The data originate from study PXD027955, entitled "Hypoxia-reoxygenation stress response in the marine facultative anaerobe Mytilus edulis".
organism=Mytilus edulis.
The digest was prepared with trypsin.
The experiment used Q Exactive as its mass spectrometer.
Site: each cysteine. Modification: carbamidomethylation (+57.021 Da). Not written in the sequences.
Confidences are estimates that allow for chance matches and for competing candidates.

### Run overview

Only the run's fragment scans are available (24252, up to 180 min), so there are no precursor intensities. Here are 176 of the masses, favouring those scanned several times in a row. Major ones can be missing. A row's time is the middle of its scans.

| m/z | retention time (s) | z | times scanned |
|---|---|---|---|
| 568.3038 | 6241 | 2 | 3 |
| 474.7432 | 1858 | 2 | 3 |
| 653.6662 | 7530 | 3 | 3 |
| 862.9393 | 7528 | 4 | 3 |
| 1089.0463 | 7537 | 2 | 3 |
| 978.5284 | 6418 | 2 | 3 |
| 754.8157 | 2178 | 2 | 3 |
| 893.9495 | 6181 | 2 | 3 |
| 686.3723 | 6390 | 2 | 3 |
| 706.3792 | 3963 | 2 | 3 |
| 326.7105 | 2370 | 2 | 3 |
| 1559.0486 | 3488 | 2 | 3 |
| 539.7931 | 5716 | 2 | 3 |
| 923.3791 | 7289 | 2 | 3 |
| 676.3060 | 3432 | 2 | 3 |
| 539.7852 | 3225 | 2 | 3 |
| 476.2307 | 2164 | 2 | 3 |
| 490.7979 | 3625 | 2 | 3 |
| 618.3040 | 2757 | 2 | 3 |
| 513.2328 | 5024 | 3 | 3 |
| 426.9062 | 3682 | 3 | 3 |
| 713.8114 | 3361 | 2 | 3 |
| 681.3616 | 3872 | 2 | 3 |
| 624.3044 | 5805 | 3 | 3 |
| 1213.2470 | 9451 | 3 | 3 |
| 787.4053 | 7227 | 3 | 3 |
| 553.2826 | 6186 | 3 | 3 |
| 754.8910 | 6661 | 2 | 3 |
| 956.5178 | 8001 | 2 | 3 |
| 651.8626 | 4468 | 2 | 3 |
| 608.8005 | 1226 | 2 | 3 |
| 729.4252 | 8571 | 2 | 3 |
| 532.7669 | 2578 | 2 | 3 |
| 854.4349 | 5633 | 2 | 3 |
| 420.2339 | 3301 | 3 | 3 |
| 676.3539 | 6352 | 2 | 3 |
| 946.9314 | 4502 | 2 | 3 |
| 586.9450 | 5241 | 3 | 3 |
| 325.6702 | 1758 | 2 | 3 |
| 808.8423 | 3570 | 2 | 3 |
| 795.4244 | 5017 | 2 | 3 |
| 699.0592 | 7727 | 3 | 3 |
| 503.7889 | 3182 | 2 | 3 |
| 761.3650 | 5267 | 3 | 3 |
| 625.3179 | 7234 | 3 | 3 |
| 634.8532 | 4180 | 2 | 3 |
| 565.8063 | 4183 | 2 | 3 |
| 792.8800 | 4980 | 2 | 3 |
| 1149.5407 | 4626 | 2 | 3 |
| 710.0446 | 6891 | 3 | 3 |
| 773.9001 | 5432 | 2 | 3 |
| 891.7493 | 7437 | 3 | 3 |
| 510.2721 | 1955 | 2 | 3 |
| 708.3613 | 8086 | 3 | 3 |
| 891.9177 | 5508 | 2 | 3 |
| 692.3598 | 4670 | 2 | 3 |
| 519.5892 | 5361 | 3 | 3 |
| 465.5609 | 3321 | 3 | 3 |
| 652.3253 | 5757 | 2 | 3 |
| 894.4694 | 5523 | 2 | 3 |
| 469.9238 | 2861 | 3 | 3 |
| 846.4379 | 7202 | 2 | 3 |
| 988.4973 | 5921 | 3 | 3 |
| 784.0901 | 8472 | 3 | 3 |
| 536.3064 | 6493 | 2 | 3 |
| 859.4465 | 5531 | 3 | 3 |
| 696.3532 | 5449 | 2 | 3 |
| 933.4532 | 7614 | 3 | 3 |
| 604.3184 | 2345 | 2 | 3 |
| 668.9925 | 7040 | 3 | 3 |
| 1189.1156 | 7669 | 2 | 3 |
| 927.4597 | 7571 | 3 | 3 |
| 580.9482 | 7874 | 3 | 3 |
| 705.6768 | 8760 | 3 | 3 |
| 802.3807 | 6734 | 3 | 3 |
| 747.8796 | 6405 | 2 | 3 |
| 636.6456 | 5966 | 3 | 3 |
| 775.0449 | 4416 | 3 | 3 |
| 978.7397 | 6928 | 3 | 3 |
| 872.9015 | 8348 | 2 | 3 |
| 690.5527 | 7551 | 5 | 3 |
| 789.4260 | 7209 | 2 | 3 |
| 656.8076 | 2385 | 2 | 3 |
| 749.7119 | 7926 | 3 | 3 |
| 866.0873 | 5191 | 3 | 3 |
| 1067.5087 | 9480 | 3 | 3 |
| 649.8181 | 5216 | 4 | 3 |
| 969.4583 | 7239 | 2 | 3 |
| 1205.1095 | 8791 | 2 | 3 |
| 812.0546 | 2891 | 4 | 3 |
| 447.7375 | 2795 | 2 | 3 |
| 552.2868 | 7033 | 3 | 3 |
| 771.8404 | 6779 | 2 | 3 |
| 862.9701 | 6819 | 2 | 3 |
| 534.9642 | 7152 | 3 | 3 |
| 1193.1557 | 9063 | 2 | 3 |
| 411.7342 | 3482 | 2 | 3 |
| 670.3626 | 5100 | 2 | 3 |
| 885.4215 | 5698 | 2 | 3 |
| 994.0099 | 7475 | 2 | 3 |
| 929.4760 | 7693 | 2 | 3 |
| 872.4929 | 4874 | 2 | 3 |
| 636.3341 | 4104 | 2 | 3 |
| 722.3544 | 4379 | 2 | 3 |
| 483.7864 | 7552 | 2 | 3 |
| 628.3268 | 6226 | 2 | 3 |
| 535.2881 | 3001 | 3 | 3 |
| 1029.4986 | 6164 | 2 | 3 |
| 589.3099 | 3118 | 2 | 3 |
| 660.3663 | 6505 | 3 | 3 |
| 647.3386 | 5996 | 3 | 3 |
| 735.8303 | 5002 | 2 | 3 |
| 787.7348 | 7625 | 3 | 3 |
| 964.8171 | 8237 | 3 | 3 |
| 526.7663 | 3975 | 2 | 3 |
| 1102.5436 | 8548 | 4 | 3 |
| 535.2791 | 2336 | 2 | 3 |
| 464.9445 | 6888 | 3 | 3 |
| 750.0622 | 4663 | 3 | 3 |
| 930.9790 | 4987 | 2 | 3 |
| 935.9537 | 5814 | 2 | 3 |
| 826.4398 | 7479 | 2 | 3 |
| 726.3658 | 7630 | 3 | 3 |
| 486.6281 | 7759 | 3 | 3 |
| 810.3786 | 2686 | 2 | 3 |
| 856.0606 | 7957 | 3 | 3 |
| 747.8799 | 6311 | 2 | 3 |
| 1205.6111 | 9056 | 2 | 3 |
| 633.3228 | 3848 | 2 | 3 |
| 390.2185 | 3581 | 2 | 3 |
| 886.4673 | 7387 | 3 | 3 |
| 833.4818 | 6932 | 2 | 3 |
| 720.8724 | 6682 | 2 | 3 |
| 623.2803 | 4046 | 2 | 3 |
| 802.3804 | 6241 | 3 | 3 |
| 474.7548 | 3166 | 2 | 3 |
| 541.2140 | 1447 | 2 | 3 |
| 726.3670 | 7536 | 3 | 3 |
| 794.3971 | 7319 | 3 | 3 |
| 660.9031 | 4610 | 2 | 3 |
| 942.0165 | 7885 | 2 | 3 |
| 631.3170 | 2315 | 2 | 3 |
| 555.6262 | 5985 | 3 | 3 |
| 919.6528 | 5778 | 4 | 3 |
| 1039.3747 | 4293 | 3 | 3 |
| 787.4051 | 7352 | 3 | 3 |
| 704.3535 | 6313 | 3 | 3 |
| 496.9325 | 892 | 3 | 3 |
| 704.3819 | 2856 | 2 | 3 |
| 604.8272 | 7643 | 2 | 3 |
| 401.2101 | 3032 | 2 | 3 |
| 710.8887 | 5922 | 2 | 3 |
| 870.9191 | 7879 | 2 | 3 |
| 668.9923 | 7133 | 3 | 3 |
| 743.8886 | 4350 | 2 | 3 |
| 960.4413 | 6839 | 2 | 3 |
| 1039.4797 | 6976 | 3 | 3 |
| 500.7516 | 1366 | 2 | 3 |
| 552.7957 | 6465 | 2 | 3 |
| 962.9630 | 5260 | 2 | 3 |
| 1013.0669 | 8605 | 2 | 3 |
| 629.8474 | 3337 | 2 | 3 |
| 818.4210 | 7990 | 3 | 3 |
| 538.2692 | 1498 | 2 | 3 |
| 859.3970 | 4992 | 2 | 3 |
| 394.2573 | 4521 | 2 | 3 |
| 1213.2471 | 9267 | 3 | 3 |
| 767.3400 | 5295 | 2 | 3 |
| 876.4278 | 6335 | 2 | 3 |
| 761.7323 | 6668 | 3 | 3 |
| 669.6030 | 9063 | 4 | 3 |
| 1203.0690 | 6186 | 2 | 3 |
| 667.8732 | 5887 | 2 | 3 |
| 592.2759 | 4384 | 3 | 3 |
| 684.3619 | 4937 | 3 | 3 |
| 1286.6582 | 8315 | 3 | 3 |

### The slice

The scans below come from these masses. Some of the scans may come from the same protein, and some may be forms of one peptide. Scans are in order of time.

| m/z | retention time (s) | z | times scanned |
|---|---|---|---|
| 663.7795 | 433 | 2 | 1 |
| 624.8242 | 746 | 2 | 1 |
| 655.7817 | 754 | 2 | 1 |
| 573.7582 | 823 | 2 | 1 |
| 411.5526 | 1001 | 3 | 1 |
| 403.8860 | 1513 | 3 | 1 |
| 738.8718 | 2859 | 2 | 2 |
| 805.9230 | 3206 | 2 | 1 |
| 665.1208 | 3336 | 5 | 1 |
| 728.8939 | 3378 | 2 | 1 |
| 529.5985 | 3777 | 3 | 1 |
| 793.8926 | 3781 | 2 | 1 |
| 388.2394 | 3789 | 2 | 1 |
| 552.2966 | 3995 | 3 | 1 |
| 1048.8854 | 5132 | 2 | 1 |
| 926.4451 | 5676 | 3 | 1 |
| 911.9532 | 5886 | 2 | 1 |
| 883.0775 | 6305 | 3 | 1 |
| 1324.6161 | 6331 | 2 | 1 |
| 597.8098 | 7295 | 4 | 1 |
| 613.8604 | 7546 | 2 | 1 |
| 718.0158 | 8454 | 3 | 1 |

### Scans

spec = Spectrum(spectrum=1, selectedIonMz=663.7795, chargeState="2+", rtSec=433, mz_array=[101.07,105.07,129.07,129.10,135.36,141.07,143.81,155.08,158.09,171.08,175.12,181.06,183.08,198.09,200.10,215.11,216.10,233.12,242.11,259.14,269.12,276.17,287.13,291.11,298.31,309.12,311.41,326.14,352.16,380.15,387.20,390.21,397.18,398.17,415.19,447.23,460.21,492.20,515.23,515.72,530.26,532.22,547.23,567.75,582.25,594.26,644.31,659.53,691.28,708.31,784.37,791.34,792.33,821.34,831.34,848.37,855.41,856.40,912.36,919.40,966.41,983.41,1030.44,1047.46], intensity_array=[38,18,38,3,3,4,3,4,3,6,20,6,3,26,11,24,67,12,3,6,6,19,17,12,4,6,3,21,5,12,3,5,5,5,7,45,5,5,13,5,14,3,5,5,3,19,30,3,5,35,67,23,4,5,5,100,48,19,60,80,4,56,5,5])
Peaks accounted for: a2 (101.07); b2 (129.07); y1-NH3 (158.09); y1 (175.12); b3-H2O (198.09); int QA (200.10); b3 (216.10); y2-NH3 (259.14); int ASQ-H2O (269.12); y2 (276.17); int ASQ (287.13); b4-H2O (326.14); a5 (387.20); y3 (390.21); b5-H2O (397.18); b5-NH3 (398.17); b5 (415.19); y4 (447.23); y9-CH4SO++ (460.21); y9++ (492.20); y5-CH4SO (530.26); y10-H2O++ (547.23); y5 (594.26); y6-CH4SO (644.31); y6-NH3 (691.28); y6 (708.31); y7-CH4SO (791.34); y8-CH4SO (848.37); y8 (912.36); y9-CH4SO (919.40); y9 (983.41); y10-CH4SO (1047.46)
Likeliest peptide: GASQAGM[Oxidation]NM[Oxidation]GNTR, probability 99%
Source protein: Transgelin (MEDL_38636, A0A8S3T4M4)

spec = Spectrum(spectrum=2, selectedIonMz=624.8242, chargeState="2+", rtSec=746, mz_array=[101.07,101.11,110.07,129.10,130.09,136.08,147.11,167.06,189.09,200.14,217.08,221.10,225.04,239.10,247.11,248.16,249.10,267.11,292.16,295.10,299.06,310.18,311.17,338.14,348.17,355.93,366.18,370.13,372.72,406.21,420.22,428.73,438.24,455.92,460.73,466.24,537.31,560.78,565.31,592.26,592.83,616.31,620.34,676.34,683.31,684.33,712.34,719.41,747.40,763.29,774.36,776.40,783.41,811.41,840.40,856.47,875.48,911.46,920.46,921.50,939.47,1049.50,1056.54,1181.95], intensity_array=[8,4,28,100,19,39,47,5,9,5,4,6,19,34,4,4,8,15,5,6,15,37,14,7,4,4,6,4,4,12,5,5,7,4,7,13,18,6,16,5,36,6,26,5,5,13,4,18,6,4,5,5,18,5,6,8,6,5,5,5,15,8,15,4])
Peaks accounted for: imm. Q (101.07); a1 (101.11); imm. H (110.07); y1-H2O (129.10); y1-NH3 (130.09); imm. Y (136.08); y1 (147.11); b2 (200.14); int VM[Oxidation] (247.11); int EH-H2O (249.10); int EH (267.11); y2-H2O (292.16); y2 (310.18); b3-H2O (311.17); int AEH (338.14); b6-NH3++ (348.17); int EHV (366.18); b7++ (406.21); y3-H2O (420.22); y7-CH4SO++ (428.73); y3 (438.24); y7++ (460.73); b4 (466.24); y4 (537.31); y9++ (560.78); b5 (565.31); p-CH4SO++ (592.83); p-NH3++ (616.31); y5-CH4SO (620.34); y5 (684.33); b6 (712.34); y6-CH4SO (719.41); y6 (783.41); b7 (811.41); y7-CH4SO (856.47); b8-CH4SO (875.48); y7 (920.46); b8 (939.47); y8 (1049.50); y9-CH4SO (1056.54)
Likeliest peptide: KAEHVM[Oxidation]VQYK, probability 99%
Source protein: UspA domain-containing protein (MEDL_40570, A0A8S3TEA9)

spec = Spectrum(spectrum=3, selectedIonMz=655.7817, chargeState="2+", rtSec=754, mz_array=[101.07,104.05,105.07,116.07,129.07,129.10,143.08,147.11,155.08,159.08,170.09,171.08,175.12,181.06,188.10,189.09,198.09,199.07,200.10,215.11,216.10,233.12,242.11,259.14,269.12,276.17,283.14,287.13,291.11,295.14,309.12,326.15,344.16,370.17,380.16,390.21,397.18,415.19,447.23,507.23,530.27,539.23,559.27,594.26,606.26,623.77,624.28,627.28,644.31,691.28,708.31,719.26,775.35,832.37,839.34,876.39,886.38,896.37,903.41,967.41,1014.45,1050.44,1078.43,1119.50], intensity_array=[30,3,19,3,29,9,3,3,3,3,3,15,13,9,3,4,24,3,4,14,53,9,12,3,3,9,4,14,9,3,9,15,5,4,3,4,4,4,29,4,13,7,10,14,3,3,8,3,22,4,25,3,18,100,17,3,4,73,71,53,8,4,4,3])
Relative to scan 1, this peptide measures about 16.00 Da lighter. The peaks in common include scan 1's b3, b5, y1, y2, y3, y4, y5 and y6. Moved by the same mass: scan 1's y8 to 896.37, y9 to 967.41.
Peaks accounted for: a2 (101.07); imm. M (104.05); b2 (129.07); int AS (159.08); y1 (175.12); a3 (188.10); b3-H2O (198.09); int QA (200.10); b3 (216.10); y2-NH3 (259.14); int ASQ-H2O (269.12); y2 (276.17); int ASQ (287.13); b4-H2O (326.15); b4 (344.16); y3 (390.21); b5-H2O (397.18); b5 (415.19); y4 (447.23); y5-CH4SO (530.27); y10-H2O++ (539.23); y5 (594.26); y6-CH4SO (644.31); y6-NH3 (691.28); y6 (708.31); y7-CH4SO (775.35); y8-CH4SO (832.37); y7 (839.34); y8 (896.37); y9-CH4SO (903.41); y9 (967.41); y10-NH3 (1078.43)
Likeliest peptide: GASQAGMNM[Oxidation]GNTR, probability 99%
Source protein: Transgelin (MEDL_38636, A0A8S3T4M4)

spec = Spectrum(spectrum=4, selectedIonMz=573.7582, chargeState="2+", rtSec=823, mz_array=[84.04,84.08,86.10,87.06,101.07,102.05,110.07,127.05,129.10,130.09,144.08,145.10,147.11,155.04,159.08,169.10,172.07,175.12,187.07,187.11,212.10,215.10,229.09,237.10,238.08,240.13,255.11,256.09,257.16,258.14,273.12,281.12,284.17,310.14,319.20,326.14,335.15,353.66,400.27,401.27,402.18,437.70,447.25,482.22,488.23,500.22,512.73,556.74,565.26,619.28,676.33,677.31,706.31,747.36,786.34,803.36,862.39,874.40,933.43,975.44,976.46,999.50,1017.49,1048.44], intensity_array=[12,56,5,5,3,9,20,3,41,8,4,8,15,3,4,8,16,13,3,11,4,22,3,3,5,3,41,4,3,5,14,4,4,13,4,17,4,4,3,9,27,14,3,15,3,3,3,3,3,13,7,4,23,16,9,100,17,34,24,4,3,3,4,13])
Peaks accounted for: a1 (87.06); imm. H (110.07); a2 (144.08); b2-NH3 (155.04); int GT (159.08); int AP (169.10); b2 (172.07); y1 (175.12); b3-H2O (255.11); b3-NH3 (256.09); b3 (273.12); b4-H2O (326.14); y2 (335.15); y5++ (353.66); y6++ (402.18); y7++ (437.70); y3 (482.22); y8++ (488.23); y4 (619.28); y5 (706.31); y6-NH3 (786.34); y6 (803.36); y7 (874.40); y8 (975.44)
Likeliest peptide: NGTAPSHFCR, probability 99%
Source protein: Small ribosomal subunit protein eS19 (MEDL_41839, A0A8S3T4R2)
Probably co-isolated: VDADANDQTAK, 2+, precursor 574.26. Ions: y1 (147.11); b2 (215.10); y3 (319.20); y4 (447.25); y6 (676.33); y8 (862.39); y9 (933.43)

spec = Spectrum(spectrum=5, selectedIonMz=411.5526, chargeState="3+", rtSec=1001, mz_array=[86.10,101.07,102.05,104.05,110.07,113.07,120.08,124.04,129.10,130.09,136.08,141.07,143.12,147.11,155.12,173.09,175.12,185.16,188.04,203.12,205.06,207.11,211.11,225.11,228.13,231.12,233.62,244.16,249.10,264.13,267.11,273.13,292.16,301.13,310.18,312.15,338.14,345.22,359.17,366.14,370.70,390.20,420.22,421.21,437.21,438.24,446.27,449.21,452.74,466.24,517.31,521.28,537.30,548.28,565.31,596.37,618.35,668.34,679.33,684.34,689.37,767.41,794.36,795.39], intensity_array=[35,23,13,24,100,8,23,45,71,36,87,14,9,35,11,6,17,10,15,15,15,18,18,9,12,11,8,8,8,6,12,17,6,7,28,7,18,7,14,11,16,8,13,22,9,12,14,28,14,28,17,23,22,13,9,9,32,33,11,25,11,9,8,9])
Relative to scan 2, this peptide measures about 16.00 Da lighter. Recurring here: scan 2's b4, b5, y1, y2, y3 and y4. Shifted by that mass, divided by the ion's charge: that scan's y5 to 668.34, y6 to 767.41, y7++ to 452.74.
Peaks accounted for: imm. Q (101.07); imm. E (102.05); imm. M (104.05); imm. H (110.07); y1-H2O (129.10); y1-NH3 (130.09); imm. Y (136.08); y1 (147.11); int VM-CO (203.12); b4-NH3++ (225.11); int VQ (228.13); int VM (231.12); b4++ (233.62); int EH-H2O (249.10); int EH (267.11); y2-H2O (292.16); y2 (310.18); b3-NH3 (312.15); int AEH (338.14); int MVQ (359.17); y3-H2O (420.22); y3-NH3 (421.21); int AEHV (437.21); y3 (438.24); b4-NH3 (449.21); y7++ (452.74); b4 (466.24); y4 (537.30); b5-NH3 (548.28); b5 (565.31); y5 (668.34); b6-NH3 (679.33); y6 (767.41)
Likeliest peptide: KAEHVMVQYK, probability 99%
Source protein: UspA domain-containing protein (MEDL_40570, A0A8S3TEA9)

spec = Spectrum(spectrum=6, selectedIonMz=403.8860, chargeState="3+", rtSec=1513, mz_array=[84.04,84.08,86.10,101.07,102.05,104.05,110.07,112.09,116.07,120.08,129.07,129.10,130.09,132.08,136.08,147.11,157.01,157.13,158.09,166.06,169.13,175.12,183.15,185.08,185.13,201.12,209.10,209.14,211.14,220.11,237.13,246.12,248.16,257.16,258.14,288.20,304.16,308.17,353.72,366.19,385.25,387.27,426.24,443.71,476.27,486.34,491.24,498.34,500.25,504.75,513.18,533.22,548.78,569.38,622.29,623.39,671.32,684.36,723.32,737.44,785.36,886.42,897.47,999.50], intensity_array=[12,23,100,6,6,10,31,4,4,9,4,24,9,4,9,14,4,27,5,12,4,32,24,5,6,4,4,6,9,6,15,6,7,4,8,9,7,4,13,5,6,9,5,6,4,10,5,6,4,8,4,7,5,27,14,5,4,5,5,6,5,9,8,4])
Peaks accounted for: imm. Q-NH3 (84.04); imm. K-NH3 (84.08); imm. L/I (86.10); imm. Q (101.07); imm. H (110.07); y1-H2O (129.10); y1-NH3 (130.09); y1 (147.11); a2 (183.15); b2 (211.14); y2-H2O (257.16); y2-NH3 (258.14); y9+++ (366.19); y7++ (443.71); y8-H2O++ (491.24); y8++ (500.25); int TNCH (513.18); y9++ (548.78); y5 (671.32); int PLTNCH (723.32); y6 (785.36); y7 (886.42); y8 (999.50)
Likeliest peptide: IPLTNCHVQK, probability 99%
Source protein: GDP-Man:Man(3)GlcNAc(2)-PP-Dol alpha-1,2-mannosyltransferase (MEDL_27581, A0A8S3S631)
Probably co-isolated: VHAIPLR, 2+, precursor 403.26. Ions: y1 (175.12); b2 (237.13); y2 (288.20); b3 (308.17); y3 (385.25); y4 (498.34); y5 (569.38)

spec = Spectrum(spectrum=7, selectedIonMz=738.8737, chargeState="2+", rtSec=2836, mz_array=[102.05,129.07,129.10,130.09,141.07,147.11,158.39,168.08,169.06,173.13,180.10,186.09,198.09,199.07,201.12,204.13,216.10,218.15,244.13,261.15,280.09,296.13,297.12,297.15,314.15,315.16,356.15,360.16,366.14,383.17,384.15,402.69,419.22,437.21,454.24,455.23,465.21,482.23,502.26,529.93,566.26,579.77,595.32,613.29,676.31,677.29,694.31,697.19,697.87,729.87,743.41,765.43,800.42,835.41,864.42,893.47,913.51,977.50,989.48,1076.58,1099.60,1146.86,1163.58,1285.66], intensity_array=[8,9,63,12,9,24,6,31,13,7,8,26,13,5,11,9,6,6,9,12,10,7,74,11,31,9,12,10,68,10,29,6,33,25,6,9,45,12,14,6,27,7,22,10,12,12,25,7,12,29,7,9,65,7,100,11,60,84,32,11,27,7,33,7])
Peaks accounted for: y1-H2O (129.10); y1-NH3 (130.09); y1 (147.11); b2-H2O (168.08); b2-NH3 (169.06); b2 (186.09); int QS-H2O (198.09); int QS (216.10); y2-NH3 (244.13); y2 (261.15); b3-H2O (296.13); b3-NH3 (297.12); b3 (314.15); int QSV (315.16); b4-H2O (383.17); b4-NH3 (384.15); y4 (419.22); b5-H2O (482.23); y5-CH4SO (502.26); y5 (566.26); b6-H2O (595.32); y6-H2O (676.31); y6-NH3 (677.29); y6 (694.31); p-H2O++ (729.87); y7-CH4SO (743.41); b8-H2O (765.43); y8-CH4SO (800.42); y8 (864.42); b9-H2O (893.47); y9-CH4SO (913.51); y9 (977.50); y10 (1076.58); y11-CH4SO (1099.60)
Likeliest peptide: QGQSVIGLQM[Oxidation]GTNK, probability 90%
Source protein: Transgelin (MEDL_38636, A0A8S3T4M4)

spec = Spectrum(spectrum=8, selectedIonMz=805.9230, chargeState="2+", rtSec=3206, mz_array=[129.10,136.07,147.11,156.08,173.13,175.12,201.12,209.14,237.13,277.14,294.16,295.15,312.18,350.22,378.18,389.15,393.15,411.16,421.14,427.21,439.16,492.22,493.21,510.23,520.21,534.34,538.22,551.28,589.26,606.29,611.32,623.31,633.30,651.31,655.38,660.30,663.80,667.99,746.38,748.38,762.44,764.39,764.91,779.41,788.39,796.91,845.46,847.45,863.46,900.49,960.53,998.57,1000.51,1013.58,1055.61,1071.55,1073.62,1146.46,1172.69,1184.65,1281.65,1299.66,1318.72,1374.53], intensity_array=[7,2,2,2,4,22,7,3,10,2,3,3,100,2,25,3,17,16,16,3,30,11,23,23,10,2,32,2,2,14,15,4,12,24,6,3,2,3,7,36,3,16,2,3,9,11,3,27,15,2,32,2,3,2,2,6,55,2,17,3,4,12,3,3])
Peaks accounted for: y1 (175.12); int HV-CO (209.14); int HV (237.13); y2-H2O (294.16); y2-NH3 (295.15); y2 (312.18); int HVL (350.22); a4 (411.16); b4-H2O (421.14); y3 (427.21); b4 (439.16); a5 (510.23); b5-H2O (520.21); b5 (538.22); y5 (611.32); a6 (623.31); b6-H2O (633.30); b6 (651.31); y11++ (655.38); b7-H2O (746.38); y6 (748.38); b7 (764.39); p-H2O++ (796.91); b8-H2O (845.46); y7 (847.45); b8 (863.46); y8 (960.53); b9 (1000.51); y9-H2O (1055.61); b10 (1071.55); y9 (1073.62); y10 (1172.69); b11 (1184.65); b12-H2O (1281.65); b12 (1299.66)
Likeliest peptide: EGDHVLLVHAIDHR, probability 99%
Source protein: UspA domain-containing protein (MEDL_40570, A0A8S3TEA9)

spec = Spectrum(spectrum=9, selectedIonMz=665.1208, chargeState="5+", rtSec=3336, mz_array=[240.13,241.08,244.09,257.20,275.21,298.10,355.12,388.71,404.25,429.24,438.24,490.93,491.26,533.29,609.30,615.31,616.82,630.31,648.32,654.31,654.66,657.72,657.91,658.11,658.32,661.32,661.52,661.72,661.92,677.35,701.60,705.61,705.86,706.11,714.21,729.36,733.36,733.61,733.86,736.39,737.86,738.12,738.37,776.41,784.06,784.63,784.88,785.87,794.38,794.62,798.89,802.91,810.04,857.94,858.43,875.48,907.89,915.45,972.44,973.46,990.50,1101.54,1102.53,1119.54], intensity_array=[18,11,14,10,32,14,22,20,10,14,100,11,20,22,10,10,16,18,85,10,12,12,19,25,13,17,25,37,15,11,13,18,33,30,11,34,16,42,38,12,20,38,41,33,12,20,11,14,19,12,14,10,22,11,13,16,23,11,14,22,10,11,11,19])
Peaks accounted for: no ion series assigned
Likeliest peptide: unknown

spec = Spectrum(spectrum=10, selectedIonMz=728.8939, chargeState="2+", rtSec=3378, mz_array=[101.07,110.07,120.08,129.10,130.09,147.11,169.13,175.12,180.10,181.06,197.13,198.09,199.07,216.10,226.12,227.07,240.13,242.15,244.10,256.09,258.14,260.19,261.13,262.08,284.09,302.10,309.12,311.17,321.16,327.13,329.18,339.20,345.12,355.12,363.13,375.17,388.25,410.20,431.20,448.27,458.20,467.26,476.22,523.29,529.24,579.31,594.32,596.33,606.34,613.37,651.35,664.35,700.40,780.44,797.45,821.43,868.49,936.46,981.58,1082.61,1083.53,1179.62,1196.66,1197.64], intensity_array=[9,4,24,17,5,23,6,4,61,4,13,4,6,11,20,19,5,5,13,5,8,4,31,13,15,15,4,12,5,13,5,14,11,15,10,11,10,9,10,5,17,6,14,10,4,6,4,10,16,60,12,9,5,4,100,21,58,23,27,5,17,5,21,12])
Peaks accounted for: imm. Q (101.07); y1-H2O (129.10); y1-NH3 (130.09); y1 (147.11); b2-CH4SO (197.13); int NT-H2O (198.09); int NT (216.10); int PQ (226.12); int QL (242.15); y2-NH3 (258.14); b2 (261.13); int M[Oxidation]N (262.08); b3-CH4SO (311.17); int NTL (329.18); int PQL (339.20); int M[Oxidation]NT-H2O (345.12); int M[Oxidation]NT (363.13); b3 (375.17); y3 (388.25); int PSPQ (410.20); b4-H2O (458.20); b4 (476.22); int PSPQL (523.29); y5-NH3 (596.33); y5 (613.37); int PSPQLQ (651.35); y6 (700.40); y7 (797.45); y8 (868.49); y9 (981.58); y11 (1196.66)
Likeliest peptide: LM[Oxidation]NTLAPSPQLQK, probability 99%
Source protein: Transgelin (MEDL_38636, A0A8S3T4M4)

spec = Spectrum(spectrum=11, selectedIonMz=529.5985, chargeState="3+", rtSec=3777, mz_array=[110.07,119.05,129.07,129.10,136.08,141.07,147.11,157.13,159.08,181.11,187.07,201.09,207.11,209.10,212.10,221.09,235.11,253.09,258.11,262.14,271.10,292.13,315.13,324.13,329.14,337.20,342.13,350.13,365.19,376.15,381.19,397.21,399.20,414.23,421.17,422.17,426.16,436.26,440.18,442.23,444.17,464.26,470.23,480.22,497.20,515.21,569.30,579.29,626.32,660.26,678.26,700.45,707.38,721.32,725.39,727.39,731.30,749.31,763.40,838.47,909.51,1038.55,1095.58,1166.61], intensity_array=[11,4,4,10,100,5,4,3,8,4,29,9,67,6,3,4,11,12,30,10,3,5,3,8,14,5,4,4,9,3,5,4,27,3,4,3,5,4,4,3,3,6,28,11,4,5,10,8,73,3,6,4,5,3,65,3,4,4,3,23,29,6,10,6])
Peaks accounted for: imm. H (110.07); int AG (129.07); y1-H2O (129.10); imm. Y (136.08); y1 (147.11); int GE-CO (159.08); int AH-CO (181.11); int GE (187.07); int EA (201.09); a2 (207.11); int AH (209.10); int YG (221.09); b2 (235.11); int HD (253.09); int GEA (258.11); y2 (262.14); b3 (292.13); int GEAG (315.13); int AHD (324.13); int AGEA (329.14); int YGE (350.13); int GVAH (365.19); y3-H2O (381.19); y3 (399.20); b4 (421.17); y4 (470.23); y5 (569.30); y6 (626.32); b7-H2O (660.26); b7 (678.26); y7-H2O (707.38); y7 (725.39); b8-H2O (731.30); b8 (749.31); y8 (838.47); y9 (909.51); y10 (1038.55); y11 (1095.58); y12 (1166.61)
Likeliest peptide: AYGEAGEAIVGVAHDK, probability 99%
Source protein: UspA domain-containing protein (MEDL_40570, A0A8S3TEA9)

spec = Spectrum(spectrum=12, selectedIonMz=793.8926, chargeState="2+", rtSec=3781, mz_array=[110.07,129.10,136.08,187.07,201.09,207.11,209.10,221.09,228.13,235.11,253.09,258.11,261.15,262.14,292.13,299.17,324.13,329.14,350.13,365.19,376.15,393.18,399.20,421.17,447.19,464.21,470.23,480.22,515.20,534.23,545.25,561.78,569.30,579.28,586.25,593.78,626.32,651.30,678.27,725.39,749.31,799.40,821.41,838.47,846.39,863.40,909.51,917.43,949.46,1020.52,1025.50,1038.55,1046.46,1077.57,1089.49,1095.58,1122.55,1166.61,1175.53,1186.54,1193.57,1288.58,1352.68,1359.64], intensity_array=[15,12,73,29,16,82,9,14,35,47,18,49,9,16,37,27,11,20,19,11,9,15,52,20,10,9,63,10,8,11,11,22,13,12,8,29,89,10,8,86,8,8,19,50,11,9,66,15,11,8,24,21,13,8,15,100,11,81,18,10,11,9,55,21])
Same neutral mass as scan 11, at another charge and at about the same time. Shared peaks include scan 11's y5, y6, y7, y8, y9, y10, y11 and y12.
Peaks accounted for: imm. H (110.07); y1-H2O (129.10); imm. Y (136.08); int GE (187.07); int EA (201.09); a2 (207.11); int AH (209.10); int YG (221.09); int GVA (228.13); b2 (235.11); int HD (253.09); int GEA (258.11); y2 (262.14); b3 (292.13); int AHD (324.13); int AGEA (329.14); int YGE (350.13); int GVAH (365.19); a4 (393.18); y3 (399.20); b4 (421.17); y4 (470.23); y5 (569.30); y6 (626.32); b7 (678.27); y7 (725.39); b8 (749.31); y8 (838.47); y9 (909.51); y10 (1038.55); y11-H2O (1077.57); y11 (1095.58); y12 (1166.61); y14 (1352.68)
Likeliest peptide: AYGEAGEAIVGVAHDK, probability 99%
Source protein: UspA domain-containing protein (MEDL_40570, A0A8S3TEA9)

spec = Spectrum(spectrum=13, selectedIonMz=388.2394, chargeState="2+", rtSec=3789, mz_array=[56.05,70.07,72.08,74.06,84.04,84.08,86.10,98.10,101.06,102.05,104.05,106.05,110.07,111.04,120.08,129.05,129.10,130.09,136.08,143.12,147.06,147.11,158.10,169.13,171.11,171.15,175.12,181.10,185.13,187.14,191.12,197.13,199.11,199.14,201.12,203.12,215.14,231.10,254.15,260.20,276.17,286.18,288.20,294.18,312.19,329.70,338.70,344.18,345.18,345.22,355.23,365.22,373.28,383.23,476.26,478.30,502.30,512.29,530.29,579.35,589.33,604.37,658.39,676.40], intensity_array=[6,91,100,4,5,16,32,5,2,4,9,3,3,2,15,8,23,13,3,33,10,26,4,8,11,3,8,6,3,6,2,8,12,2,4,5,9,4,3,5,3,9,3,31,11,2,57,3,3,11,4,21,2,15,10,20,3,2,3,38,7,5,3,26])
Peaks accounted for: imm. P (70.07); imm. V (72.08); imm. T (74.06); imm. K-NH3 (84.08); imm. L/I (86.10); imm. F (120.08); y1-H2O (129.10); y1-NH3 (130.09); y1 (147.11); a2 (169.13); int PT-CO (171.11); int PT-H2O (181.10); int LA (185.13); int TL-CO (187.14); b2 (197.13); int PT (199.11); int TL (215.14); y2-H2O (276.17); int TLA (286.18); y2 (294.18); int PTL (312.19); y6-H2O++ (329.70); y6++ (338.70); y3 (365.22); int PTLA (383.23); y4 (478.30); int PTLAF (530.29); y5 (579.35); y6-H2O (658.39); y6 (676.40)
Likeliest peptide: VPTLAFK, probability 99%
Source protein: Transgelin (MEDL_38636, A0A8S3T4M4)

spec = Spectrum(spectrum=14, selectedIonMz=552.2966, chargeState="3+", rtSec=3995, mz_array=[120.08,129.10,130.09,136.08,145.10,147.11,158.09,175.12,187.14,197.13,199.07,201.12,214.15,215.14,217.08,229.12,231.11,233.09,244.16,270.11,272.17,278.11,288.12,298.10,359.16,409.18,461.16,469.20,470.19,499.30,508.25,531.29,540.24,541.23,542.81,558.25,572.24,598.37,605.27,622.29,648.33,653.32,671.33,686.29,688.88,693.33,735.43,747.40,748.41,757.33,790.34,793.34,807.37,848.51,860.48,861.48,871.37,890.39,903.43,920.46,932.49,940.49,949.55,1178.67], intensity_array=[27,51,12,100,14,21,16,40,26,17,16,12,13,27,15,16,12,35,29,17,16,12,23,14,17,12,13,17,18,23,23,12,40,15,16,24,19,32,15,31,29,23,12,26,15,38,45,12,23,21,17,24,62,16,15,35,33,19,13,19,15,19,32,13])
Peaks accounted for: imm. Y (136.08); y1-NH3 (158.09); y1 (175.12); y2 (272.17); b2 (278.11); y4 (499.30); y5 (598.37); y12++ (688.88); y6 (735.43); y7 (848.51); y8 (949.55); y10 (1178.67)
Likeliest peptide: YNPTTQTLHVNLPR with an M+1 precursor, probability 99%
Source protein: HECT-type E3 ubiquitin transferase (MEDL_43243, A0A8S3TA28)

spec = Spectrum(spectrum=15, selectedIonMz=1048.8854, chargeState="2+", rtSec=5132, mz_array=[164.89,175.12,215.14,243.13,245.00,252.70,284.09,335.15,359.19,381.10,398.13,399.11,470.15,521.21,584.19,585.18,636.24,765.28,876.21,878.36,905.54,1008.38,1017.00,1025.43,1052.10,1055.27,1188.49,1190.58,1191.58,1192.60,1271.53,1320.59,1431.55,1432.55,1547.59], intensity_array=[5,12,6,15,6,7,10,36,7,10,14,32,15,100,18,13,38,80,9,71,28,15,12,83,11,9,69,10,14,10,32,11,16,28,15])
Peaks accounted for: y1 (175.12); int IE-CO (215.14); int IE (243.13); b3-NH3 (284.09); y2 (335.15); b4-H2O (398.13); b4-NH3 (399.11); b5-NH3 (470.15); y4 (521.21); b6-H2O (584.19); b6-NH3 (585.18); y5 (636.24); y6 (765.28); y7 (878.36); y8 (1025.43); y9 (1188.49); y10-CH4SO (1271.53); y11-CH4SO (1431.55); y11-CH4SO M+1 (1432.55)
Likeliest peptide: QGDDADCM[Oxidation]YFIEDGECR, probability 99%
Source protein: cAMP-dependent protein kinase type II regulatory subunit (MEDL_45752, A0A8S3THE1)

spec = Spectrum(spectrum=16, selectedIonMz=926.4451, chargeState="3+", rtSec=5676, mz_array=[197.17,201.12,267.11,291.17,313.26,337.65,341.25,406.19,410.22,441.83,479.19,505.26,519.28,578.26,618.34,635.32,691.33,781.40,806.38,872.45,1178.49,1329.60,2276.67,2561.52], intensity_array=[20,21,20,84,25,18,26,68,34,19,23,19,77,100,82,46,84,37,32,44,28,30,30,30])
Peaks accounted for: int EH (267.11); y3 (291.17); a3 (313.26); b3 (341.25); y4 (406.19); b7++ (410.22); int PDEH (479.19); y5 (519.28); int PDEHV (578.26); y6 (618.34); int PDEHVI (691.33); y7 (781.40); y12 (1329.60)
Likeliest peptide: KVLPDEHVIDQGDDGDNFYVIDSGK with an M+2 precursor, probability 90%
Source protein: cAMP-dependent protein kinase type II regulatory subunit (MEDL_45752, A0A8S3THE1)

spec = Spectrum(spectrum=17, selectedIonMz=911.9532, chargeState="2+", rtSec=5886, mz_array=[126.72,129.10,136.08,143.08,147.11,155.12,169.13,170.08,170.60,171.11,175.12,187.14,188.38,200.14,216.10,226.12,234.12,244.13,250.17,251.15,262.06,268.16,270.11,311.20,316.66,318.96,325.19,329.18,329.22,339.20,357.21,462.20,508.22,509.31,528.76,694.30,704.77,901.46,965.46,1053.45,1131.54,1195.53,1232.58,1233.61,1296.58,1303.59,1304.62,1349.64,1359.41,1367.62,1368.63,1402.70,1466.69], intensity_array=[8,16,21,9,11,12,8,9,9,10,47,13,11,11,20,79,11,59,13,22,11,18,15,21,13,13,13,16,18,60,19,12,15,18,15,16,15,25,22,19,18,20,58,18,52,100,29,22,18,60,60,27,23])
Peaks accounted for: b2 (143.08); y1 (175.12); b3-H2O (226.12); b3 (244.13); a4 (329.22); b4-H2O (339.20); b4 (357.21); y4 (508.22); b6-H2O (509.31); y5 (694.30); y8 (965.46); y10-CH4SO (1131.54); y10 (1195.53); y11-CH4SO (1232.58); y11 (1296.58); y12 (1367.62); y12 M+1 (1368.63); y13-CH4SO (1402.70); y13 (1466.69)
Likeliest peptide: AATIVATTEGTLWAM[Oxidation]DR, probability 99%
Source protein: cAMP-dependent protein kinase type II regulatory subunit (MEDL_45752, A0A8S3THE1)

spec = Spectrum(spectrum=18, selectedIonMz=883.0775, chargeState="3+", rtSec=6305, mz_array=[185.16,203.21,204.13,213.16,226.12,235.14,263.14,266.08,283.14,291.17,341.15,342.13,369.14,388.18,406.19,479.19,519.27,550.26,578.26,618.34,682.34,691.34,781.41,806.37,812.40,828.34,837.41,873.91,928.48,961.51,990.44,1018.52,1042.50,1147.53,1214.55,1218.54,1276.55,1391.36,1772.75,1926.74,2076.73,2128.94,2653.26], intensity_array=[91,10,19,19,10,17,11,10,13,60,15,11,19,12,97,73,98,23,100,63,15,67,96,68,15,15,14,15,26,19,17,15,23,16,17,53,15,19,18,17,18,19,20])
Peaks accounted for: a2 (185.16); y2 (204.13); b2 (213.16); int YV-CO (235.14); int YV (263.14); y3 (291.17); int PDE (342.13); y4-H2O (388.18); y4 (406.19); int PDEH (479.19); y5 (519.27); int PDEHV (578.26); y6 (618.34); b6 (691.34); y7 (781.41); y8 (928.48); b9 (1018.52); y11 (1214.55); b19 (2128.94)
Likeliest peptide: VLPDEHVIDQGDDGDNFYVIDSGK, probability 99%
Source protein: cAMP-dependent protein kinase type II regulatory subunit (MEDL_45752, A0A8S3THE1)

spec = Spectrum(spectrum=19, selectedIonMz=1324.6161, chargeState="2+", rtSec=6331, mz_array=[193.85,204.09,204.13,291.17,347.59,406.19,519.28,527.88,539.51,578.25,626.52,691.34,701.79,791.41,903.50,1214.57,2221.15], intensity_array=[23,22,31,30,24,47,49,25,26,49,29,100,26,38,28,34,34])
Peaks accounted for: y2 (204.13); y3 (291.17); y4 (406.19); y5 (519.28); int PDEHV (578.25); b6 (691.34); b8 (903.50); y11 (1214.57)
Likeliest peptide: VLPDEHVIDQGDDGDNFYVIDSGK with an M+1 precursor, probability 90%
Source protein: cAMP-dependent protein kinase type II regulatory subunit (MEDL_45752, A0A8S3THE1)

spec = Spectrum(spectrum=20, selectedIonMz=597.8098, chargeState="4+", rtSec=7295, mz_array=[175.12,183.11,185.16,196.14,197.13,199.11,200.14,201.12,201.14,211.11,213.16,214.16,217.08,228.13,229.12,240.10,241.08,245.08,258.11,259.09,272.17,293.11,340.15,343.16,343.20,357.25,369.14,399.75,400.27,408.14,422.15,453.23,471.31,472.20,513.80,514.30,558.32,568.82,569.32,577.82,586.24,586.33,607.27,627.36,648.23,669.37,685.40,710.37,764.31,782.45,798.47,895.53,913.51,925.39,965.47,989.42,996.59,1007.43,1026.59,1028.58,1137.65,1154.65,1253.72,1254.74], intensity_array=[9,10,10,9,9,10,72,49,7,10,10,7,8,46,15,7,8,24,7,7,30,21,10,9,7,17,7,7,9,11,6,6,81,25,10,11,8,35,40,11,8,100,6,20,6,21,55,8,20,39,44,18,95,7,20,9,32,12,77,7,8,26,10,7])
Peaks accounted for: y1 (175.12); int LV-CO (185.16); a2 (200.14); int ID-CO (201.12); b2-NH3 (211.11); int LV (213.16); int DE-CO (217.08); b2 (228.13); int ID (229.12); int EQ-H2O (240.10); int EE-H2O (241.08); int DE (245.08); int EQ (258.11); int EE (259.09); y2 (272.17); int EY (293.11); b3 (343.16); y6++ (343.20); y7++ (399.75); y3 (400.27); int DEY (408.14); y4 (471.31); b4 (472.20); y9++ (513.80); y9++ M+1 (514.30); y10-H2O++ (568.82); y10-NH3++ (569.32); y10++ (577.82); y5 (586.33); y11++ (627.36); y6 (685.40); b6 (764.31); y7 (798.47); y8 (913.51); y9 (1026.59); y10 (1154.65); y11 (1253.72)
Likeliest peptide: NIDEYEEQLVQLDLVDAKPR with an M+1 precursor, probability 99%
Source protein: cAMP-dependent protein kinase type II regulatory subunit (MEDL_45752, A0A8S3THE1)

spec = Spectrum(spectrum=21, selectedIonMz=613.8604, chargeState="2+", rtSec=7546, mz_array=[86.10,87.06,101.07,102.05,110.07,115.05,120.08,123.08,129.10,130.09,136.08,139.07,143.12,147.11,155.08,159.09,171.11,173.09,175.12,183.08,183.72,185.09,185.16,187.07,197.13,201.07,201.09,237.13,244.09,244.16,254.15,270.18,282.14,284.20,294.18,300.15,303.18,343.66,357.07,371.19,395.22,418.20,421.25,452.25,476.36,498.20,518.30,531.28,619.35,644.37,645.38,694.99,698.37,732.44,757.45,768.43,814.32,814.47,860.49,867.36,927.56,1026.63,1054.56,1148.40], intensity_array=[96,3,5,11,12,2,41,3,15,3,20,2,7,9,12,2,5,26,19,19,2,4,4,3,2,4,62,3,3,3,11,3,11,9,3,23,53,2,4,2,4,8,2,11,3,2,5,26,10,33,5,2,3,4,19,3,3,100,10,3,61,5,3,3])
Peaks accounted for: imm. L/I (86.10); a1 (102.05); int AV-CO (143.12); int AV (171.11); a2 (173.09); y1 (175.12); b2-H2O (183.08); b2 (201.09); int DGA (244.09); int VLG (270.18); b3-H2O (282.14); int AVL (284.20); b3 (300.15); y3 (303.18); b4-H2O (395.22); y4 (418.20); b5-H2O (452.25); y5 (531.28); y6 (644.37); y7 (757.45); y8 (814.47); y9 (927.56); y10 (1026.63)
Likeliest peptide: EAVLGLLLDGAR, probability 99%
Source protein: HECT-type E3 ubiquitin transferase (MEDL_43243, A0A8S3TA28)

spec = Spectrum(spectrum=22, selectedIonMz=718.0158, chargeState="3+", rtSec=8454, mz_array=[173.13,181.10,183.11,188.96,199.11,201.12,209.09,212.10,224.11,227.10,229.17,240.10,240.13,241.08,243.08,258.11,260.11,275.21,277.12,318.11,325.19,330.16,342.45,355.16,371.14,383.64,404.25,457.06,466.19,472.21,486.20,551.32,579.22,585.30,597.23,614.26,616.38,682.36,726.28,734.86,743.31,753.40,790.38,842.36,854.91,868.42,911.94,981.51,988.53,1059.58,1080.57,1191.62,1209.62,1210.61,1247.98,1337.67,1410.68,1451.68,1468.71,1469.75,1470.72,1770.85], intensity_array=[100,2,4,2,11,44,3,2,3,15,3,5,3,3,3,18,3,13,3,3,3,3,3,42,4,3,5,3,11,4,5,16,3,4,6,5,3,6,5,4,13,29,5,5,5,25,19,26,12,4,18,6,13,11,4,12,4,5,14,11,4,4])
Peaks accounted for: a2 (173.13); b2-H2O (183.11); int EP-CO (199.11); b2 (201.12); int EP-H2O (209.09); int EP (227.10); int EQ-H2O (240.10); int EQ (258.11); int QM (260.11); y2 (275.21); int FE (277.12); int DAM (318.11); b3 (330.16); int PEQ (355.16); y3 (404.25); int PEQM (486.20); y4 (551.32); int PEQMQ (614.26); y5 (682.36); y12++ (734.86); int PEQMQE (743.31); y6 (753.40); y13-NH3++ (790.38); y14-NH3++ (854.91); y7 (868.42); y15++ (911.94); y8 (981.51); y9 (1080.57); y10-H2O (1191.62); y10 (1209.62); y11 (1337.67); y12-NH3 (1451.68); y12 (1468.71)
Likeliest peptide: SLEPEQMQEVLDAMFEKK, probability 99%
Source protein: cAMP-dependent protein kinase type II regulatory subunit (MEDL_45752, A0A8S3THE1)

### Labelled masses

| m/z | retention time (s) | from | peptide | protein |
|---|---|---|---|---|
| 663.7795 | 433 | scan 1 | GASQAGM[Oxidation]NM[Oxidation]GNTR | Transgelin (A0A8S3T4M4) |
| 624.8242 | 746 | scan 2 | KAEHVM[Oxidation]VQYK | UspA domain-containing protein (A0A8S3TEA9) |
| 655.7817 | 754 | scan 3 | GASQAGMNM[Oxidation]GNTR | Transgelin (A0A8S3T4M4) |
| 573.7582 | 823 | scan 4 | NGTAPSHFCR | Small ribosomal subunit protein eS19 (A0A8S3T4R2) |
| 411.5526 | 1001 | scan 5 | KAEHVMVQYK | UspA domain-containing protein (A0A8S3TEA9) |
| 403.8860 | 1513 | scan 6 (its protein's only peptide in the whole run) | IPLTNCHVQK | GDP-Man:Man(3)GlcNAc(2)-PP-Dol alpha-1,2-mannosyltransferase (A0A8S3S631) (rests on one peptide) |
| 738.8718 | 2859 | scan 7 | QGQSVIGLQM[Oxidation]GTNK | Transgelin (A0A8S3T4M4) |
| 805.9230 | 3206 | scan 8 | EGDHVLLVHAIDHR | UspA domain-containing protein (A0A8S3TEA9) |
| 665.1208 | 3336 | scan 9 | unknown | - |
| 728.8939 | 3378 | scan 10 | LM[Oxidation]NTLAPSPQLQK | Transgelin (A0A8S3T4M4) |
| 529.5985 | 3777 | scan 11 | AYGEAGEAIVGVAHDK | UspA domain-containing protein (A0A8S3TEA9) |
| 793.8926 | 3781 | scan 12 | AYGEAGEAIVGVAHDK | UspA domain-containing protein (A0A8S3TEA9) |
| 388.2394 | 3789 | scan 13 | VPTLAFK | Transgelin (A0A8S3T4M4) |
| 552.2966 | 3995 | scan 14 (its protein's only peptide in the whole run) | YNPTTQTLHVNLPR with an M+1 precursor | HECT-type E3 ubiquitin transferase (A0A8S3TA28) (rests on one peptide) |
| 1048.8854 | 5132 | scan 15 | QGDDADCM[Oxidation]YFIEDGECR | cAMP-dependent protein kinase type II regulatory subunit (A0A8S3THE1) |
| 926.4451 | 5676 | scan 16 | KVLPDEHVIDQGDDGDNFYVIDSGK with an M+2 precursor | cAMP-dependent protein kinase type II regulatory subunit (A0A8S3THE1) |
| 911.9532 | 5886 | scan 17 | AATIVATTEGTLWAM[Oxidation]DR | cAMP-dependent protein kinase type II regulatory subunit (A0A8S3THE1) |
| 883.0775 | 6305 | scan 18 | VLPDEHVIDQGDDGDNFYVIDSGK | cAMP-dependent protein kinase type II regulatory subunit (A0A8S3THE1) |
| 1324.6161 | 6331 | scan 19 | VLPDEHVIDQGDDGDNFYVIDSGK with an M+1 precursor | cAMP-dependent protein kinase type II regulatory subunit (A0A8S3THE1) |
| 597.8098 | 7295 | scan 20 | NIDEYEEQLVQLDLVDAKPR with an M+1 precursor | cAMP-dependent protein kinase type II regulatory subunit (A0A8S3THE1) |
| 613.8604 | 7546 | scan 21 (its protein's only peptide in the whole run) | EAVLGLLLDGAR | HECT-type E3 ubiquitin transferase (A0A8S3TA28) (rests on one peptide) |
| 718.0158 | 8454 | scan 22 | SLEPEQMQEVLDAMFEKK | cAMP-dependent protein kinase type II regulatory subunit (A0A8S3THE1) |

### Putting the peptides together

- Scans 1, 3, 7, 10 and 13: 4 peptides of Transgelin (MEDL_38636, A0A8S3T4M4). These scans cover residues 64-76, 82-88 and 163-189 of its 193 residues.
- Scans 2, 5, 8, 11 and 12: 3 peptides of UspA domain-containing protein (MEDL_40570, A0A8S3TEA9). These scans cover residues 36-49, 77-86 and 101-116 of its 157 residues.
- Scans 14 and 21: 2 peptides of HECT-type E3 ubiquitin transferase (MEDL_43243, A0A8S3TA28). These scans cover residues 408-421 and 1463-1474 of its 2345 residues.
- Scans 15, 16, 17, 18, 19, 20 and 22: 6 peptides of cAMP-dependent protein kinase type II regulatory subunit (MEDL_45752, A0A8S3THE1). These scans cover residues 122-163, 194-210, 267-283 and 353-372 of its 372 residues.